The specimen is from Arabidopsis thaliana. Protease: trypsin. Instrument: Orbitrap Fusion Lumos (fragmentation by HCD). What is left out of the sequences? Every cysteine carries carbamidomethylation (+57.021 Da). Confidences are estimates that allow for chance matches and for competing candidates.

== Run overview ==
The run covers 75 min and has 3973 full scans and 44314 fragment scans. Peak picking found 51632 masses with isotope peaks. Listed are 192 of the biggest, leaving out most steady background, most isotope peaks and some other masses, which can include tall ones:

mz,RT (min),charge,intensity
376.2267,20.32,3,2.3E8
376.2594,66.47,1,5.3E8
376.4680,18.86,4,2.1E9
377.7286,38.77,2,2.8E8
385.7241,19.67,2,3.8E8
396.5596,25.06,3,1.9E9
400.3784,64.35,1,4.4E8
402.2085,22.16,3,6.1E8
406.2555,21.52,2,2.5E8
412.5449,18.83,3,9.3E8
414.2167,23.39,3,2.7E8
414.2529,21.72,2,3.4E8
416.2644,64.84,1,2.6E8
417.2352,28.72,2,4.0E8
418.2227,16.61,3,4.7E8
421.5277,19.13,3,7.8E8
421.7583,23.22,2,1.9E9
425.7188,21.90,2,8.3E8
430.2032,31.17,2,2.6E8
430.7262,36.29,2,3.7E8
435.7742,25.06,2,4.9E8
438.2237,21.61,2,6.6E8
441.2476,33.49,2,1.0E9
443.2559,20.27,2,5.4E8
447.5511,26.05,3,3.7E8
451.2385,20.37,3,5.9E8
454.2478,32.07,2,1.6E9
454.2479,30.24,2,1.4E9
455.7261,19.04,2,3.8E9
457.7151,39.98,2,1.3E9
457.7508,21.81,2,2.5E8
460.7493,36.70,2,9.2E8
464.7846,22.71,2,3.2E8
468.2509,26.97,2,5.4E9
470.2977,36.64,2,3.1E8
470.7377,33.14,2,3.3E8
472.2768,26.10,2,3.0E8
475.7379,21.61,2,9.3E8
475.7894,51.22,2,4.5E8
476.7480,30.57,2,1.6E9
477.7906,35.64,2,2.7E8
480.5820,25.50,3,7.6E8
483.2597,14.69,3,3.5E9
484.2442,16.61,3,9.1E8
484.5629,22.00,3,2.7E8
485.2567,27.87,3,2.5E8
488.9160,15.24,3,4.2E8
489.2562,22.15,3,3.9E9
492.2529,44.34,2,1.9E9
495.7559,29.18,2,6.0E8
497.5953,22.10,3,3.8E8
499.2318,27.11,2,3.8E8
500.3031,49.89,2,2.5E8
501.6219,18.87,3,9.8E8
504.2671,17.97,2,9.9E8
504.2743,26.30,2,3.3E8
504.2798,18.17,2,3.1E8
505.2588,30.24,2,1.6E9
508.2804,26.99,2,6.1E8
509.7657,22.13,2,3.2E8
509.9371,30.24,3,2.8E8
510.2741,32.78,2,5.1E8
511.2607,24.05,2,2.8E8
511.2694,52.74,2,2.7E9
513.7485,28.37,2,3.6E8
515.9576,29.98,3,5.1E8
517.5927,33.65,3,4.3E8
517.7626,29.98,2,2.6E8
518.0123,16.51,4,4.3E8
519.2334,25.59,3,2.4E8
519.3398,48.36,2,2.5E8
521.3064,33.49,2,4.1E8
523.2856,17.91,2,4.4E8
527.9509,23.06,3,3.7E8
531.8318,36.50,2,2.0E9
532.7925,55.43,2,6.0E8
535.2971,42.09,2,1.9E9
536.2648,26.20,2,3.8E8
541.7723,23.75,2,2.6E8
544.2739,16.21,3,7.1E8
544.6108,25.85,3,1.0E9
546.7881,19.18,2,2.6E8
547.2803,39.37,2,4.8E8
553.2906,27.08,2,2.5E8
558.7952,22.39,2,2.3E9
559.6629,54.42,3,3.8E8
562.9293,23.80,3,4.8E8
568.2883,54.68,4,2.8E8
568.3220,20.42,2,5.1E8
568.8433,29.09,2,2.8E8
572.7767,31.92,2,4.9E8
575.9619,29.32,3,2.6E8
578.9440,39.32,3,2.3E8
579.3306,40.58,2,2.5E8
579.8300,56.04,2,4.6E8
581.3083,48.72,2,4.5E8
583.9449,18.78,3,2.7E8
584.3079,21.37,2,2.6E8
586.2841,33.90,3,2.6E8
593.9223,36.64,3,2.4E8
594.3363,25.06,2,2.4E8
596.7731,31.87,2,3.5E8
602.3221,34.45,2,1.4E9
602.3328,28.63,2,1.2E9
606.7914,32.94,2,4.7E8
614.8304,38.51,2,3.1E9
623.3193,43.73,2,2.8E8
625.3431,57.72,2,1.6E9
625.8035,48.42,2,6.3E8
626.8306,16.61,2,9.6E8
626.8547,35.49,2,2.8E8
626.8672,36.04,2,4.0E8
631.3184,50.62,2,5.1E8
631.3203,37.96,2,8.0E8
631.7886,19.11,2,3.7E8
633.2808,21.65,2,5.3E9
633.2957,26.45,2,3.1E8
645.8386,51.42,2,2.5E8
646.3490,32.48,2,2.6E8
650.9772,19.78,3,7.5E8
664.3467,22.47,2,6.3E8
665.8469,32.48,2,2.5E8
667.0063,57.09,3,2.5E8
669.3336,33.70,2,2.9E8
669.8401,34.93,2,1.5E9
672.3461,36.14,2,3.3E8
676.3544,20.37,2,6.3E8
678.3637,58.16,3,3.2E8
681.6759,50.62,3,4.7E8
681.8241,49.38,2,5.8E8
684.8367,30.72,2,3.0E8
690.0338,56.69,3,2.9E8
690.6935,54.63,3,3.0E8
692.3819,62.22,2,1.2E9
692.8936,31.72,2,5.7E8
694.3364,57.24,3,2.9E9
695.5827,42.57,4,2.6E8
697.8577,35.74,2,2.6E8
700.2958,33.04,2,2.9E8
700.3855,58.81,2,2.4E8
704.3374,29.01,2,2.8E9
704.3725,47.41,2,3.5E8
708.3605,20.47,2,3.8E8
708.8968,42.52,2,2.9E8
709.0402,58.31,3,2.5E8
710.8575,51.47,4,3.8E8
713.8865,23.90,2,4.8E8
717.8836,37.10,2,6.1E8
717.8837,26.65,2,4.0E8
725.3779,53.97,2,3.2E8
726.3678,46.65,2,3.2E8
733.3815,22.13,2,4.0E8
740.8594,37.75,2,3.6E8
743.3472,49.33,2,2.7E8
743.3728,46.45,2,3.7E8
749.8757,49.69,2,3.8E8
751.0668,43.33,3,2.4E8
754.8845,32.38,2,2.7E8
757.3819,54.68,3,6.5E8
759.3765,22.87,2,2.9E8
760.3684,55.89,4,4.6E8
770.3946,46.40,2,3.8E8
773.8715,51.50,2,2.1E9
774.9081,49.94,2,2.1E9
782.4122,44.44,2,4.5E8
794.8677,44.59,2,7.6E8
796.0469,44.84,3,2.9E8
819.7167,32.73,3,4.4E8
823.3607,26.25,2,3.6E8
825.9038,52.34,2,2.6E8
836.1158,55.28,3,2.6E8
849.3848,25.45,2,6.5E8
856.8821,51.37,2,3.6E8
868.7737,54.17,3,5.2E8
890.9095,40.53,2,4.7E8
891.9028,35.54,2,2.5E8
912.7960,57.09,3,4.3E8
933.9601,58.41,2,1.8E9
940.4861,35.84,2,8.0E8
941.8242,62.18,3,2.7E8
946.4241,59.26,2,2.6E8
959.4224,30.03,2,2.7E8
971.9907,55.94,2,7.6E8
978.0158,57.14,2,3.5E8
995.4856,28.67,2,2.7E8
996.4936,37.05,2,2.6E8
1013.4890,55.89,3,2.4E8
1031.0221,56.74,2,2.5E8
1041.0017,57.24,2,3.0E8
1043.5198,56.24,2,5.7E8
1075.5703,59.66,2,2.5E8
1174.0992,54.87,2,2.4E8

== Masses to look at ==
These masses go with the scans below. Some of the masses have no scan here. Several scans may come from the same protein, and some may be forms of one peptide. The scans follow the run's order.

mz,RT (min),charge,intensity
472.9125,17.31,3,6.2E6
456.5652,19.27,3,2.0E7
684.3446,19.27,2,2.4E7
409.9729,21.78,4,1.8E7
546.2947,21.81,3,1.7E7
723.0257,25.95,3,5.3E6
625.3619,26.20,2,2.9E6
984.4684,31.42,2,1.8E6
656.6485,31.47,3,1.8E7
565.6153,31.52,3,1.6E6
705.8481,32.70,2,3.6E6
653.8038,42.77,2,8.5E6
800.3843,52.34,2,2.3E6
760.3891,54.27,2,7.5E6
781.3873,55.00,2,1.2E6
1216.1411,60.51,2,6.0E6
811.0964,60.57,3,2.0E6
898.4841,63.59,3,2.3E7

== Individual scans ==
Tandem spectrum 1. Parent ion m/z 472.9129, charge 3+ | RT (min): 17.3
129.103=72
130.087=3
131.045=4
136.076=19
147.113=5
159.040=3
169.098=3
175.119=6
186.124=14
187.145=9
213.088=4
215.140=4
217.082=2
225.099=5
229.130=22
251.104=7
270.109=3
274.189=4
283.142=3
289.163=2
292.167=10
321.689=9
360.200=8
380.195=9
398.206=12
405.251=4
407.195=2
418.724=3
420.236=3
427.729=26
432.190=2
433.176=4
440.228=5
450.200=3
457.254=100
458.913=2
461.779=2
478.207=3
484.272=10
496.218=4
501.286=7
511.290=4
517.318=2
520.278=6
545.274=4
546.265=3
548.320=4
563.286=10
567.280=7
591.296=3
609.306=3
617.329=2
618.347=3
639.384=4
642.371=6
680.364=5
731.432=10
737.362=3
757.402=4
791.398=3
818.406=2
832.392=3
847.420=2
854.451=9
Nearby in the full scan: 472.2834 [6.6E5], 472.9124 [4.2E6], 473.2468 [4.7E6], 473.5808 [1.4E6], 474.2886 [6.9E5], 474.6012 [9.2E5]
Peak identities: {"131.045": "a1", "136.076": "immonium Y", "159.040": "b1", "169.098": "internal PA", "175.119": "y1", "186.124": "internal GK", "213.088": "internal PD", "229.130": "y4++", "270.109": "internal PDG", "283.142": "internal PAN", "289.163": "y2", "292.167": "internal YK", "321.689": "y6++", "360.200": "y3", "398.206": "internal PDGK", "405.251": "internal YKI", "418.724": "y8-H2O++", "420.236": "y11+++", "427.729": "y8++", "432.190": "b3-H2O", "433.176": "b3-NH3", "440.228": "y4-NH3", "450.200": "b3", "457.254": "y4", "484.272": "y9++", "545.274": "b4-H2O", "548.320": "y10++", "563.286": "b4", "642.371": "y6", "757.402": "y7", "832.392": "b7", "854.451": "y8"}
Best match: [Carbamyl]-DYKIPDGKPANR
Confidence: leaning
Protein: Soluble inorganic pyrophosphatase 6, chloroplastic (PPA6, Q9LXC9), if the peptide is right

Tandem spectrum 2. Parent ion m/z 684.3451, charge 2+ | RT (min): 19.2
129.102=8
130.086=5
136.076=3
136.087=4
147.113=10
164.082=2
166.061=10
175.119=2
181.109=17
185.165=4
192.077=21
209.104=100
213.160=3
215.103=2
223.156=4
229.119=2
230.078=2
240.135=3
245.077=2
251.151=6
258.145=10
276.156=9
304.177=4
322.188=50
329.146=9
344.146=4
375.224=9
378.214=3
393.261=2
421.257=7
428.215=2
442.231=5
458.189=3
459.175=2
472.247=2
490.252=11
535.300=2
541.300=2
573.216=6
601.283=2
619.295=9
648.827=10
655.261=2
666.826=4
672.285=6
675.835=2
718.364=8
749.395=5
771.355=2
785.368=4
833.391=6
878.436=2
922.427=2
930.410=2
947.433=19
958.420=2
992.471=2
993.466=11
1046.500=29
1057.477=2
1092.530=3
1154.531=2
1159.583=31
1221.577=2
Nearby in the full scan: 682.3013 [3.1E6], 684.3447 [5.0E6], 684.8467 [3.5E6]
Peak identities: {"129.102": "y1-H2O", "130.086": "y1-NH3", "147.113": "y1", "181.109": "a2", "185.165": "internal LV-CO", "209.104": "b2", "213.160": "internal LV", "215.103": "internal DV", "223.156": "internal HL-CO", "229.119": "internal VE", "230.078": "internal ND", "245.077": "internal ED", "251.151": "internal HL", "258.145": "y2-H2O", "276.156": "y2", "304.177": "b3-H2O", "322.188": "b3", "329.146": "internal VND", "344.146": "internal DVE", "375.224": "y3", "393.261": "a4", "421.257": "b4", "428.215": "internal VNDV", "442.231": "internal LVND", "458.189": "internal NDVE", "459.175": "internal DVED", "490.252": "y4", "535.300": "b5", "601.283": "y5-H2O", "619.295": "y5", "648.827": "y11++", "675.835": "precursor-NH3++", "718.364": "y6", "749.395": "b7", "833.391": "y7", "878.436": "b8", "930.410": "y8-NH3", "947.433": "y8", "993.466": "b9", "1046.500": "y9", "1092.530": "b10", "1159.583": "y10", "1221.577": "b11"}
Best match: AHLVNDVEDVEK
Confidence: confident
Protein: Soluble inorganic pyrophosphatase 6, chloroplastic (PPA6, Q9LXC9)

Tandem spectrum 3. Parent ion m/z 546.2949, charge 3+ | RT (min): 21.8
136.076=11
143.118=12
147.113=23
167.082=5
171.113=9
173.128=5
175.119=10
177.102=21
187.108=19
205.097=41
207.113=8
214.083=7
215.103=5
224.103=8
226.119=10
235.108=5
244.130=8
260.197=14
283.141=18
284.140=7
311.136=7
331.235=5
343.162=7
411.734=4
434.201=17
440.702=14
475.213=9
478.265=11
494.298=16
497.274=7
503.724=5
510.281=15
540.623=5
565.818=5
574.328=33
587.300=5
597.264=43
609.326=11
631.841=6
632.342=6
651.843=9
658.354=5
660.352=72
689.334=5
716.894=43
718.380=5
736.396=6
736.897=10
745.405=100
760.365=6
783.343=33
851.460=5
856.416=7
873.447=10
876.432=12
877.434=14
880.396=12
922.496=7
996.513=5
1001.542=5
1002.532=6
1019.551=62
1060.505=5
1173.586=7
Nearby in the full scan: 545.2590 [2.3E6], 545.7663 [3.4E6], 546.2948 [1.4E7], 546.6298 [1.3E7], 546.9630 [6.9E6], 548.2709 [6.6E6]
Peak identities: {"136.076": "immonium Y", "143.118": "internal GL-CO", "147.113": "y1", "171.113": "internal GL", "177.102": "a2", "205.097": "b2", "207.113": "internal YA-CO", "235.108": "internal YA", "244.130": "internal DK", "260.197": "y2", "283.141": "internal PAN", "331.235": "y3", "343.162": "internal GLGD", "478.265": "y13+++", "494.298": "y4", "497.274": "y14+++", "510.281": "y9++", "540.623": "precursor-NH3+++", "565.818": "y10-NH3++", "574.328": "y10++", "609.326": "y5", "631.841": "y11++", "632.342": "y11++ iso1", "651.843": "y12-NH3++", "660.352": "y12++", "716.894": "y13++", "736.396": "y14-H2O++", "736.897": "y14-NH3++", "745.405": "y14++", "851.460": "y7", "922.496": "y8", "1001.542": "y9-H2O", "1002.532": "y9-NH3", "1019.551": "y9"}
Best match: FGLGDKPANKDYALK
Confidence: confident
Protein: Soluble inorganic pyrophosphatase 6, chloroplastic (PPA6, Q9LXC9)

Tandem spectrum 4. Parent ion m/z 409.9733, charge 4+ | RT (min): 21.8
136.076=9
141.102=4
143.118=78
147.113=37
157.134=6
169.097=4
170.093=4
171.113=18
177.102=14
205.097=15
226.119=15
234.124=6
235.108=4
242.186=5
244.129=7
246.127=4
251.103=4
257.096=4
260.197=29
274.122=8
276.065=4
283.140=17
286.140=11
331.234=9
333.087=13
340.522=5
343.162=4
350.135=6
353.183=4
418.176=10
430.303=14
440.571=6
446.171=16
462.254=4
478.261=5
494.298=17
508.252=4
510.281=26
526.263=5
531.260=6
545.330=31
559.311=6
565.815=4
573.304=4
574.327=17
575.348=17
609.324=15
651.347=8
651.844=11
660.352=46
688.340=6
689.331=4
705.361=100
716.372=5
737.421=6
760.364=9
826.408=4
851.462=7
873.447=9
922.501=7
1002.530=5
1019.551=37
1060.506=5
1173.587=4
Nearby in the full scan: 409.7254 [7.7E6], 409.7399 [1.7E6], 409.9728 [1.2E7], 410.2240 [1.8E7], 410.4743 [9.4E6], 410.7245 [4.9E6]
The same neutral mass as scan 3, at another charge and at about the same time. Shared peaks include scan 3's y5, y7, y8, y9, y9++, y10++, y12++ and y13+++.
Peak identities: {"136.076": "immonium Y", "141.102": "internal PA-CO", "143.118": "internal GL-CO", "147.113": "y1", "169.097": "internal PA", "171.113": "internal GL", "177.102": "a2", "205.097": "b2", "235.108": "internal YA", "242.186": "y2-H2O", "244.129": "internal DK", "260.197": "y2", "283.140": "internal PAN", "286.140": "internal LGD", "331.234": "y3", "340.522": "y9+++", "343.162": "internal GLGD", "350.135": "internal DYA", "440.571": "y12+++", "478.261": "y13+++", "494.298": "y4", "510.281": "y9++", "526.263": "internal PANKD", "565.815": "y10-NH3++", "574.327": "y10++", "609.324": "y5", "651.347": "y12-H2O++", "651.844": "y12-NH3++", "660.352": "y12++", "737.421": "y6", "851.462": "y7", "922.501": "y8", "1002.530": "y9-NH3", "1019.551": "y9"}
Best match: FGLGDKPANKDYALK
Confidence: confident
Protein: Soluble inorganic pyrophosphatase 6, chloroplastic (PPA6, Q9LXC9)

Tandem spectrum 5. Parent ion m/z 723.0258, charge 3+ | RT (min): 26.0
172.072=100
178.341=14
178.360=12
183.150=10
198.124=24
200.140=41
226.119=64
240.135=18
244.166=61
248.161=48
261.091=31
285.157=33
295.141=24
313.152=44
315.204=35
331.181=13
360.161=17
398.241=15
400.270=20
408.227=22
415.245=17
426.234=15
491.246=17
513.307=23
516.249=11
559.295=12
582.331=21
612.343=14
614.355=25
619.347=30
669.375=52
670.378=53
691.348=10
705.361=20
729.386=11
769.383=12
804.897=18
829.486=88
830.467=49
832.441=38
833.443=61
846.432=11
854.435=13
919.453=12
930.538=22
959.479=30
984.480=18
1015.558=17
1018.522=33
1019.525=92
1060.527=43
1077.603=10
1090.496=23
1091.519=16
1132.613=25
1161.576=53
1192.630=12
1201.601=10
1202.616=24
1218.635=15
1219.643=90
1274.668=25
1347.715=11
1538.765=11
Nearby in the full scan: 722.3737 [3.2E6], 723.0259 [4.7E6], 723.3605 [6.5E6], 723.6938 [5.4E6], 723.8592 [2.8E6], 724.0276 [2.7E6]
Peak identities: {"200.140": "b2", "248.161": "y2", "331.181": "b3", "415.245": "y7++", "491.246": "y4", "559.295": "b5", "619.347": "y5", "769.383": "y13++", "804.897": "y14++", "829.486": "y7", "854.435": "y15++", "930.538": "y8", "984.480": "y17++", "1077.603": "y9", "1090.496": "b10", "1192.630": "y10"}
Best match: AKMEVATDEDFTPIKQDTK
Confidence: confident
Protein: Soluble inorganic pyrophosphatase 6, chloroplastic (PPA6, Q9LXC9)

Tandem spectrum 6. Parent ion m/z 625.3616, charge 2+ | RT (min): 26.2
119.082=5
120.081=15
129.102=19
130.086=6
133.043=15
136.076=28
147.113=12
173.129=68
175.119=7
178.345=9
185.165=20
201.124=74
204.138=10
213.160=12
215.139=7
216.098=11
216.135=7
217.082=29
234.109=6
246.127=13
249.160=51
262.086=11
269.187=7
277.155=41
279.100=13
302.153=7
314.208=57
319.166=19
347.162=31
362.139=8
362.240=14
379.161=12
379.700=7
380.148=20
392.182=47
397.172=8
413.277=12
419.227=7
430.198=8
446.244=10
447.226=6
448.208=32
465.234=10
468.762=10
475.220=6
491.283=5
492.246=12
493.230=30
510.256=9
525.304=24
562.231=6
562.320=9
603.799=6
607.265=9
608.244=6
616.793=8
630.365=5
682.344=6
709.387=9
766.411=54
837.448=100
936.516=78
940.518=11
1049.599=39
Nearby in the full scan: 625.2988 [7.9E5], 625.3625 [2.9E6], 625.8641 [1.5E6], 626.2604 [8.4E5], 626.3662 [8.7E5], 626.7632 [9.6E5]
Peak identities: {"120.081": "immonium F", "129.102": "y1-H2O", "130.086": "y1-NH3", "147.113": "y1", "173.129": "a2", "185.165": "internal IV-CO", "201.124": "b2", "213.160": "internal IV", "216.135": "internal SK", "217.082": "internal ES", "314.208": "b3", "362.240": "y3", "413.277": "b4", "419.227": "y8++", "468.762": "y9++", "491.283": "y4", "525.304": "y10++", "562.320": "y5", "709.387": "y6", "766.411": "y7", "837.448": "y8", "936.516": "y9", "1049.599": "y10"}
Best match: SIIVAGFAESKK
Confidence: confident
Protein: Peptidyl-prolyl cis-trans isomerase CYP38, chloroplastic (CYP38, Q9SSA5)

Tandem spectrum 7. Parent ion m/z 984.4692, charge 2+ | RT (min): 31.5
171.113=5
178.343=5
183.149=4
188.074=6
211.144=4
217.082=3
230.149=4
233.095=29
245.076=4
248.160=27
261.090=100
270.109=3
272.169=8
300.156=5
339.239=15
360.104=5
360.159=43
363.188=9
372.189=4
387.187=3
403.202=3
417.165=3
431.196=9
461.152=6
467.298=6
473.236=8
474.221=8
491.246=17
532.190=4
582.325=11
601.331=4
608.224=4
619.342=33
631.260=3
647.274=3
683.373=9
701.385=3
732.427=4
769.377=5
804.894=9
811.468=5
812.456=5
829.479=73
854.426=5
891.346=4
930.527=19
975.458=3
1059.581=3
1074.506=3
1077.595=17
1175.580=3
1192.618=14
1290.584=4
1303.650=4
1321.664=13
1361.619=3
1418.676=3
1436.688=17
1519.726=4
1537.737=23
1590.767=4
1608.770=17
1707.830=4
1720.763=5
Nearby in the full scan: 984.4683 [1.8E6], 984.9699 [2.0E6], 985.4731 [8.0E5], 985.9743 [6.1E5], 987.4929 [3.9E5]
Compared with scan 5, this peptide measures about 199.13 Da lighter. Recurring here: that scan's y5, y7, y8, y9, y10, y13++, y14++ and y15++. Shifted by that mass: that scan's b5 to 360.159 (b3 here), b10 to 891.346 (b8 here).
Peak identities: {"171.113": "internal VA", "183.149": "internal PI-CO", "211.144": "internal PI", "217.082": "internal TD", "230.149": "y2-H2O", "233.095": "a2", "245.076": "internal DE", "248.160": "y2", "261.090": "b2", "300.156": "internal EVA", "339.239": "internal PIK", "360.104": "internal DED", "360.159": "b3", "363.188": "y3", "372.189": "internal KQD", "387.187": "internal VATD", "403.202": "a4", "417.165": "internal ATDE", "431.196": "b4", "461.152": "internal TDED", "467.298": "internal PIKQ", "473.236": "y4-H2O", "474.221": "y4-NH3", "491.246": "y4", "582.325": "internal PIKQD", "601.331": "y5-H2O", "619.342": "y5", "647.274": "b6", "683.373": "internal PIKQDT", "732.427": "y6", "769.377": "y13++", "804.894": "y14++", "811.468": "y7-H2O", "812.456": "y7-NH3", "829.479": "y7", "854.426": "y15++", "891.346": "b8", "930.527": "y8", "975.458": "precursor-H2O++", "1059.581": "y9-H2O", "1077.595": "y9", "1192.618": "y10", "1303.650": "y11-H2O", "1321.664": "y11", "1418.676": "y12-H2O", "1436.688": "y12", "1519.726": "y13-H2O", "1537.737": "y13", "1590.767": "y14-H2O", "1608.770": "y14", "1707.830": "y15", "1720.763": "b15"}
Best match: MEVATDEDFTPIKQDTK
Confidence: confident
Protein: Soluble inorganic pyrophosphatase 6, chloroplastic (PPA6, Q9LXC9)

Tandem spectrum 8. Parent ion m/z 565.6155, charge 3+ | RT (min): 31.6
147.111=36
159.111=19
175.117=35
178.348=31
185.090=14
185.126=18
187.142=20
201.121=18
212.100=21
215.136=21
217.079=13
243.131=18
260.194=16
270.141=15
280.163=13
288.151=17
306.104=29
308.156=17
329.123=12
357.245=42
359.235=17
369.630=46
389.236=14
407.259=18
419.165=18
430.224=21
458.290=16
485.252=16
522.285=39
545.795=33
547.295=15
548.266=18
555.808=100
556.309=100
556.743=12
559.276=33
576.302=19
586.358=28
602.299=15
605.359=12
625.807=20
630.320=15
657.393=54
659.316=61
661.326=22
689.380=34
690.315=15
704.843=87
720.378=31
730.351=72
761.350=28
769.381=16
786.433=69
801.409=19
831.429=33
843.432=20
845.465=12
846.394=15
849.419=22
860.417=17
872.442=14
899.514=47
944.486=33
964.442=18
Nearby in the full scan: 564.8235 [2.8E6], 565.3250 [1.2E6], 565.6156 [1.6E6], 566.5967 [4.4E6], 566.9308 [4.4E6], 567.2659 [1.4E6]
Peak identities: {"147.111": "y1", "260.194": "y2", "357.245": "y3", "458.290": "y4", "605.359": "y5", "630.320": "b6", "720.378": "y6", "846.394": "b8", "849.419": "y7", "964.442": "y8"}
Best match: AKMEVATDEDFTPIK
Confidence: fairly confident
Protein: Soluble inorganic pyrophosphatase 6, chloroplastic (PPA6, Q9LXC9)
Likely co-fragmented peptide: QTIEANLALR, 2+, precursor 564.82. Ions: y1 175.117, y3 359.235, y5 586.358, y6 657.393, y7 786.433, y8 899.514

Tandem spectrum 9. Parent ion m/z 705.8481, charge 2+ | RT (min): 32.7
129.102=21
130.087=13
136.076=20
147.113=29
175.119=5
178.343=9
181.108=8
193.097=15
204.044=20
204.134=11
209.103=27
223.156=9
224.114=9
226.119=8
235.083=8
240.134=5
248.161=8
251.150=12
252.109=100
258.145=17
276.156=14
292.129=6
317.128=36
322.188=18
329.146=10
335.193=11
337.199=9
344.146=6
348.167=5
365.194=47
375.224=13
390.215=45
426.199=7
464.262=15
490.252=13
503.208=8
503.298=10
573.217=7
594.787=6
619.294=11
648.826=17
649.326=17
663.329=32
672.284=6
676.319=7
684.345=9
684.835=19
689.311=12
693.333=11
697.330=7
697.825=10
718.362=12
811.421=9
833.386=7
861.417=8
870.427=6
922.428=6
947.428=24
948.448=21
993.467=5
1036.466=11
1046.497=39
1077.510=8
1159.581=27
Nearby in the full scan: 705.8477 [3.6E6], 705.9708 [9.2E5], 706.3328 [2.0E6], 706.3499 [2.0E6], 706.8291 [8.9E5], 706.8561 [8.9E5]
Compared with scan 2, the neutral mass is about 43.01 Da heavier. Recurring here: scan 2's y4, y5, y6, y7, y8, y9, y10 and y11++. Shifted by that mass: that scan's b2 to 252.109, b3 to 365.194, b4 to 464.262, b9 to 1036.466.
Peak identities: {"129.102": "y1-H2O", "130.087": "y1-NH3", "147.113": "y1", "223.156": "internal HL-CO", "224.114": "a2", "251.150": "internal HL", "252.109": "b2", "258.145": "y2-H2O", "276.156": "y2", "329.146": "internal VND", "337.199": "a3", "344.146": "internal DVE", "365.194": "b3", "375.224": "y3", "464.262": "b4", "490.252": "y4", "619.294": "y5", "648.826": "y11++", "649.326": "y11++ iso1", "693.333": "b6", "697.330": "precursor-NH3++", "697.825": "precursor-NH3++ iso1", "718.362": "y6", "833.386": "y7", "947.428": "y8", "1036.466": "b9", "1046.497": "y9", "1159.581": "y10"}
Best match: [Carbamyl]-AHLVNDVEDVEK
Confidence: fairly confident
Protein: Soluble inorganic pyrophosphatase 6, chloroplastic (PPA6, Q9LXC9)

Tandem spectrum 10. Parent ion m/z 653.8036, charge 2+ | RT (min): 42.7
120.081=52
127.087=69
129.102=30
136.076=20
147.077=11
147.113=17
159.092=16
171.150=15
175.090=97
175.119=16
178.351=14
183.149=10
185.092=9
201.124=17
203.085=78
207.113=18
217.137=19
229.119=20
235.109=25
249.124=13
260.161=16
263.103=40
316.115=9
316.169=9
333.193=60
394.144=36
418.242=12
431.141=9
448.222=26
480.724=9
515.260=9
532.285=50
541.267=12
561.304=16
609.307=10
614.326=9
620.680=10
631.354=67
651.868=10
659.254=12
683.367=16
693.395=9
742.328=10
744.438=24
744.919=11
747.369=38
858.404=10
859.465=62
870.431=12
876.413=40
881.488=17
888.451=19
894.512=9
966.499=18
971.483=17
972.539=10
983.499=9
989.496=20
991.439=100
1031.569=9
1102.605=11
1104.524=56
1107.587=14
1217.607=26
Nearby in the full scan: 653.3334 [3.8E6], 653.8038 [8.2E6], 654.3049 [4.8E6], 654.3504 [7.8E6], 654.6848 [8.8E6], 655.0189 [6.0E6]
Peak identities: {"129.102": "y1-H2O", "147.113": "y1", "159.092": "immonium W", "175.090": "a2", "203.085": "b2", "316.115": "internal EGE", "316.169": "b3", "333.193": "y2", "431.141": "internal DEGE", "448.222": "y3", "561.304": "y4", "747.369": "y6", "858.404": "y7-H2O", "876.413": "y7", "991.439": "y8", "1104.524": "y9"}
Best match: AMIDEGELDWK
Confidence: confident
Protein: Soluble inorganic pyrophosphatase 6, chloroplastic (PPA6, Q9LXC9)

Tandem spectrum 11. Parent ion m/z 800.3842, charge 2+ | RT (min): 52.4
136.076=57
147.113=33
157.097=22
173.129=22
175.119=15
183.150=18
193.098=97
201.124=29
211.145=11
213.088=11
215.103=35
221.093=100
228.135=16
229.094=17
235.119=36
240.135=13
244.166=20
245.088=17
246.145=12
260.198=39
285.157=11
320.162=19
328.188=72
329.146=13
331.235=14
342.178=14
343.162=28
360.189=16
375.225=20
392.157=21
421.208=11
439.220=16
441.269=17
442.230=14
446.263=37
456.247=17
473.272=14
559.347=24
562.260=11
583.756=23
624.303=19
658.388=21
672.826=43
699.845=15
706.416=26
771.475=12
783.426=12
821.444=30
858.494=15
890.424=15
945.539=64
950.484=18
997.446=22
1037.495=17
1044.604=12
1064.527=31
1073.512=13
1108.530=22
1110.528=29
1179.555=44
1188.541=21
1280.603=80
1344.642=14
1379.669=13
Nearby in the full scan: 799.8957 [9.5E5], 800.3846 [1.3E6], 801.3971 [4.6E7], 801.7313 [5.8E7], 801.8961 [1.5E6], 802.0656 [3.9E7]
Peak identities: {"136.076": "immonium Y", "147.113": "y1", "173.129": "internal VT-CO", "193.098": "a2", "201.124": "internal VT", "221.093": "b2", "260.198": "y2", "320.162": "b3", "375.225": "y3", "421.208": "b4", "446.263": "y4", "559.347": "y5", "706.416": "y6", "821.444": "y7", "950.484": "y8", "1064.527": "y9", "1179.555": "y10", "1280.603": "y11", "1379.669": "y12"}
Best match: GYVTDNEDFLADLK
Confidence: confident
Protein: Peptidyl-prolyl cis-trans isomerase CYP38, chloroplastic (CYP38, Q9SSA5)

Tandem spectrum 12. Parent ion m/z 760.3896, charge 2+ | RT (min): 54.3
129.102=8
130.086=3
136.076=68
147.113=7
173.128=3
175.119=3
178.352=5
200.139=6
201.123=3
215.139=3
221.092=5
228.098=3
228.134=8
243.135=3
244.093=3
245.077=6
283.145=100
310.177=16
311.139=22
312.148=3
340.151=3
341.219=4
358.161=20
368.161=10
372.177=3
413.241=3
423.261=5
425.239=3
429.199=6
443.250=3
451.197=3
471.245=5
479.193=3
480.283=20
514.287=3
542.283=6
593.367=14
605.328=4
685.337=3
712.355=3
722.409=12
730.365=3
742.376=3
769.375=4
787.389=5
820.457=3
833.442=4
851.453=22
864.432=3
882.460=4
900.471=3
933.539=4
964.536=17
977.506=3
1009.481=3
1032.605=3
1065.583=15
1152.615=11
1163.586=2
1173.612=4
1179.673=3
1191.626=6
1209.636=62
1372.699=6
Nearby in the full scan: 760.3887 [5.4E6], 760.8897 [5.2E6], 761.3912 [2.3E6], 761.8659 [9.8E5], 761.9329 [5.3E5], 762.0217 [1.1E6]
Peak identities: {"129.102": "y1-H2O", "130.086": "y1-NH3", "136.076": "immonium Y", "147.113": "y1", "215.139": "internal TL", "221.092": "internal YG", "243.135": "internal LE", "283.145": "a2", "310.177": "y2", "311.139": "b2", "368.161": "b3", "372.177": "internal LEE", "413.241": "internal ELGL", "423.261": "y3", "429.199": "internal EELG", "480.283": "y4", "593.367": "y5", "605.328": "y11++", "722.409": "y6", "833.442": "y7-H2O", "851.453": "y7", "964.536": "y8", "1065.583": "y9", "1152.615": "y10", "1191.626": "y11-H2O", "1209.636": "y11", "1372.699": "y12"}
Best match: FYGSTLEELGLYK
Confidence: confident
Protein: Peptidyl-prolyl cis-trans isomerase CYP38, chloroplastic (CYP38, Q9SSA5)

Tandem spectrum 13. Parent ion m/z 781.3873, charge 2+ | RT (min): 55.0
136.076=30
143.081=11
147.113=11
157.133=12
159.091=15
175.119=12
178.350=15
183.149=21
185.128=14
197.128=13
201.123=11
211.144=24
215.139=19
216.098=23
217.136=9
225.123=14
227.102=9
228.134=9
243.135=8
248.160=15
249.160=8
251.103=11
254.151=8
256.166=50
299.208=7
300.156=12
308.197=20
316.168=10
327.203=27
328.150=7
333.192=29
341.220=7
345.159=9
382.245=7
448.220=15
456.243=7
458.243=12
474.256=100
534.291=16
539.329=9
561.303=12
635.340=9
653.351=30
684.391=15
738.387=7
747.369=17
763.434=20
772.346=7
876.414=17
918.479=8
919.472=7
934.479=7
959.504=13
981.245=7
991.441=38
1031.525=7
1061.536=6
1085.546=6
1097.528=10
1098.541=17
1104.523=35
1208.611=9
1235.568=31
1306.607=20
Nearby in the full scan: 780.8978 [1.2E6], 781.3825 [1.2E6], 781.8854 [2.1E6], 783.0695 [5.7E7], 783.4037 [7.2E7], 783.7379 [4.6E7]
Against scan 10, the neutral mass is about 255.17 Da heavier. The peaks in common include scan 10's y1, y2, y3, y4, y6, y7, y8 and y9. Moved by the same mass: that scan's b2 to 458.243 (b5 here).
Peak identities: {"143.081": "b2", "147.113": "y1", "159.091": "immonium W", "256.166": "b3", "299.208": "a4", "300.156": "internal GEL", "316.168": "y2-NH3", "327.203": "b4", "333.192": "y2", "448.220": "y3", "458.243": "b5", "561.303": "y4", "747.369": "y6", "876.414": "y7", "991.441": "y8", "1104.523": "y9", "1235.568": "y10", "1306.607": "y11"}
Best match: AALAMIDEGELDWK
Confidence: fairly confident
Protein: Soluble inorganic pyrophosphatase 6, chloroplastic (PPA6, Q9LXC9)

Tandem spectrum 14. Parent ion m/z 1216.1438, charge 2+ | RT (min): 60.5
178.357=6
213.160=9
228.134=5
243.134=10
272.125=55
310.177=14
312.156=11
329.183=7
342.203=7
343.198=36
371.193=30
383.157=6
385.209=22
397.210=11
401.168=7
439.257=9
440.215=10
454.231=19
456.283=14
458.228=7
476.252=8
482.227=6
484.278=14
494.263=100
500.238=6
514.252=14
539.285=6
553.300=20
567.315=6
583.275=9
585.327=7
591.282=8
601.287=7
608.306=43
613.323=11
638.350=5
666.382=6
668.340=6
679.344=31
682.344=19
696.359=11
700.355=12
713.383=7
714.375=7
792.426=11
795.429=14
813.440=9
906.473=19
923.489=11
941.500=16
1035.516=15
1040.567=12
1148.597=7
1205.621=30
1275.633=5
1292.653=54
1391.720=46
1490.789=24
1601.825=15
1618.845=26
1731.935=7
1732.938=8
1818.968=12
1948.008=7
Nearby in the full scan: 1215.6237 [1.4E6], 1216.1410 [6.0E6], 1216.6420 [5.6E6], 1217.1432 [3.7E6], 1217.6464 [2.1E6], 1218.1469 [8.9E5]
Peak identities: {"213.160": "internal VI", "228.134": "internal QV", "243.134": "internal IE", "272.125": "b3", "310.177": "y2", "329.183": "internal SIQ", "342.203": "internal VIE", "343.198": "a4", "371.193": "b4", "385.209": "internal GDVI", "397.210": "y3", "456.283": "a5", "458.228": "internal ESIQ", "476.252": "y4-H2O", "484.278": "b5", "494.263": "y4", "585.327": "a6", "591.282": "y5-NH3", "608.306": "y5", "613.323": "b6", "679.344": "y6", "682.344": "b7-H2O", "696.359": "y13++", "700.355": "b7", "792.426": "y7", "795.429": "b8-H2O", "813.440": "b8", "906.473": "y8", "923.489": "b9-H2O", "941.500": "b9", "1035.516": "y9", "1040.567": "b10", "1148.597": "y10", "1205.621": "y11", "1275.633": "y12-NH3", "1292.653": "y12", "1391.720": "y13", "1490.789": "y14", "1601.825": "y15-NH3", "1618.845": "y15", "1731.935": "y16", "1732.938": "y16 iso1", "1818.968": "y17", "1948.008": "y18"}
Best match: VGDVIESIQVVSGLENLANPSYK
Confidence: confident
Protein: Peptidyl-prolyl cis-trans isomerase CYP38, chloroplastic (CYP38, Q9SSA5)

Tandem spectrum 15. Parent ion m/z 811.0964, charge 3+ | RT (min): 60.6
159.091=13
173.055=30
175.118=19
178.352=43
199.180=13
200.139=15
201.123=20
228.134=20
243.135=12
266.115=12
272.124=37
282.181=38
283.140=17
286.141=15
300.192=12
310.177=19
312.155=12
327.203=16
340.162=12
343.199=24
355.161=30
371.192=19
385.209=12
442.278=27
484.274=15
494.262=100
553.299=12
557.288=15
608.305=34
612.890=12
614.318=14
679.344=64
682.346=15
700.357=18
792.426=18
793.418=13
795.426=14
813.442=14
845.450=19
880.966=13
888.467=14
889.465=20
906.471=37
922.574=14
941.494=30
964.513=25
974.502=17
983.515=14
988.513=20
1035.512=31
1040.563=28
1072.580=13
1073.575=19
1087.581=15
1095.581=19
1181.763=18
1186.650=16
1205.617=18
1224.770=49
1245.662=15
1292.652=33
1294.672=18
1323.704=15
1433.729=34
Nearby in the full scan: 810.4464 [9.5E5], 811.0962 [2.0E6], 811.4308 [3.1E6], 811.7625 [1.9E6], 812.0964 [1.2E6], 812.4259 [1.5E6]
Same neutral mass as scan 14, at another charge and at about the same time. The peaks in common include scan 14's y4, y5, y6, y7, y8, y9, y11 and y12.
Peak identities: {"173.055": "internal GD", "200.139": "internal QV-CO", "201.123": "internal SI", "228.134": "internal QV", "243.135": "internal IE", "272.124": "b3", "283.140": "internal ANP", "310.177": "y2", "327.203": "internal QVV", "343.199": "a4", "371.192": "b4", "385.209": "internal GDVI", "484.274": "b5", "494.262": "y4", "608.305": "y5", "679.344": "y6", "682.346": "b7-H2O", "700.357": "b7", "792.426": "y7", "795.426": "b8-H2O", "813.442": "b8", "888.467": "y8-H2O", "906.471": "y8", "941.494": "b9", "974.502": "y18++", "1035.512": "y9", "1040.563": "b10", "1205.617": "y11", "1292.652": "y12"}
Best match: VGDVIESIQVVSGLENLANPSYK
Confidence: confident
Protein: Peptidyl-prolyl cis-trans isomerase CYP38, chloroplastic (CYP38, Q9SSA5)

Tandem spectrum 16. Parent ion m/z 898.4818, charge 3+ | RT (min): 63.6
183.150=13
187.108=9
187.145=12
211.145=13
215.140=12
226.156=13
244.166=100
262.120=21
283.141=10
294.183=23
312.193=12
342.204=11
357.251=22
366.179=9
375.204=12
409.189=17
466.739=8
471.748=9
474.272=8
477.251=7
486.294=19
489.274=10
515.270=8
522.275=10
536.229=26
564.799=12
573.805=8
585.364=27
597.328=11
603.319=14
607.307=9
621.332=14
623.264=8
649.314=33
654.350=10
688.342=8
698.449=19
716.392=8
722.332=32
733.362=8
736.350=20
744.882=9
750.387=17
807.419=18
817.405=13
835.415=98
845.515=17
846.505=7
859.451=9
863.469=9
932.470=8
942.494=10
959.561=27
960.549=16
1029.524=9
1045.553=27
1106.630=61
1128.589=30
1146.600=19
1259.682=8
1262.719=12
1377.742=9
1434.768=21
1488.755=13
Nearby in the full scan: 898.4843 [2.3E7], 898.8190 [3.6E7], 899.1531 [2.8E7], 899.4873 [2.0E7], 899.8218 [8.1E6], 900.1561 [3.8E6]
Peak identities: {"183.150": "internal IP-CO", "187.108": "b2", "187.145": "internal LT-CO", "211.145": "internal IP", "215.140": "internal LT", "226.156": "y2-H2O", "244.166": "y2", "262.120": "internal FN", "294.183": "internal PLT-H2O", "312.193": "internal PLT", "342.204": "internal IVE", "357.251": "y3", "366.179": "internal HDI", "375.204": "internal NFI", "409.189": "internal FNF", "466.739": "b8++", "474.272": "internal NFIV", "486.294": "y4", "489.274": "internal FIVE", "522.275": "internal FNFI", "536.229": "internal PWHD", "564.799": "b10-H2O++", "573.805": "b10++", "585.364": "y5", "597.328": "internal PLTLGD", "607.307": "b5", "649.314": "internal PWHDI", "698.449": "y6", "722.332": "b6", "744.882": "b14++", "807.419": "a7", "817.405": "b7-H2O", "835.415": "b7", "845.515": "y7", "932.470": "b8", "959.561": "y8", "1045.553": "b9", "1106.630": "y9", "1128.589": "b10-H2O", "1146.600": "b10", "1259.682": "b11", "1262.719": "y11", "1377.742": "y12", "1434.768": "y13", "1488.755": "b14"}
Best match: VSPWHDIPLTLGDGVFNFIVEIPK
Confidence: confident
Protein: Soluble inorganic pyrophosphatase 6, chloroplastic (PPA6, Q9LXC9)

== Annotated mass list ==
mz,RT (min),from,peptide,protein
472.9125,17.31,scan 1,[Carbamyl]-DYKIPDGKPANR (uncertain),"PPA6, if the peptide is right"
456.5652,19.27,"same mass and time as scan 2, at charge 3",AHLVNDVEDVEK,PPA6
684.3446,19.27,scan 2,AHLVNDVEDVEK,PPA6
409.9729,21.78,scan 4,FGLGDKPANKDYALK,PPA6
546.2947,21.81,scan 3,FGLGDKPANKDYALK,PPA6
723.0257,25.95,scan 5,AKMEVATDEDFTPIKQDTK,PPA6
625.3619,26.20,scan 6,SIIVAGFAESKK,CYP38
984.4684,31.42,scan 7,MEVATDEDFTPIKQDTK,PPA6
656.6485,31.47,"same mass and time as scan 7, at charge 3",MEVATDEDFTPIKQDTK,PPA6
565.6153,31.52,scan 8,AKMEVATDEDFTPIK,PPA6
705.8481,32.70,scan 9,[Carbamyl]-AHLVNDVEDVEK,PPA6
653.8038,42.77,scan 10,AMIDEGELDWK,PPA6
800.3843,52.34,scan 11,GYVTDNEDFLADLK,CYP38
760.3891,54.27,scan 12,FYGSTLEELGLYK,CYP38
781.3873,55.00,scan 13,AALAMIDEGELDWK,PPA6
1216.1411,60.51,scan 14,VGDVIESIQVVSGLENLANPSYK,CYP38
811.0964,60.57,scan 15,VGDVIESIQVVSGLENLANPSYK,CYP38
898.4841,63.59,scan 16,VSPWHDIPLTLGDGVFNFIVEIPK,PPA6

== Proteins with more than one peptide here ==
- Scans 2, 3, 4, 5, 7, 8, 9, 10, 13 and 16: 8 peptides of Soluble inorganic pyrophosphatase 6, chloroplastic (PPA6, Q9LXC9). These scans cover residues 90-113, 117-135, 199-212, 223-234 and 261-275 of its 300 residues. Scan 1 may belong here too.
- Scans 6, 11, 12, 14 and 15: 4 peptides of Peptidyl-prolyl cis-trans isomerase CYP38, chloroplastic (CYP38, Q9SSA5). These scans cover residues 159-170, 332-344 and 398-434 of its 437 residues.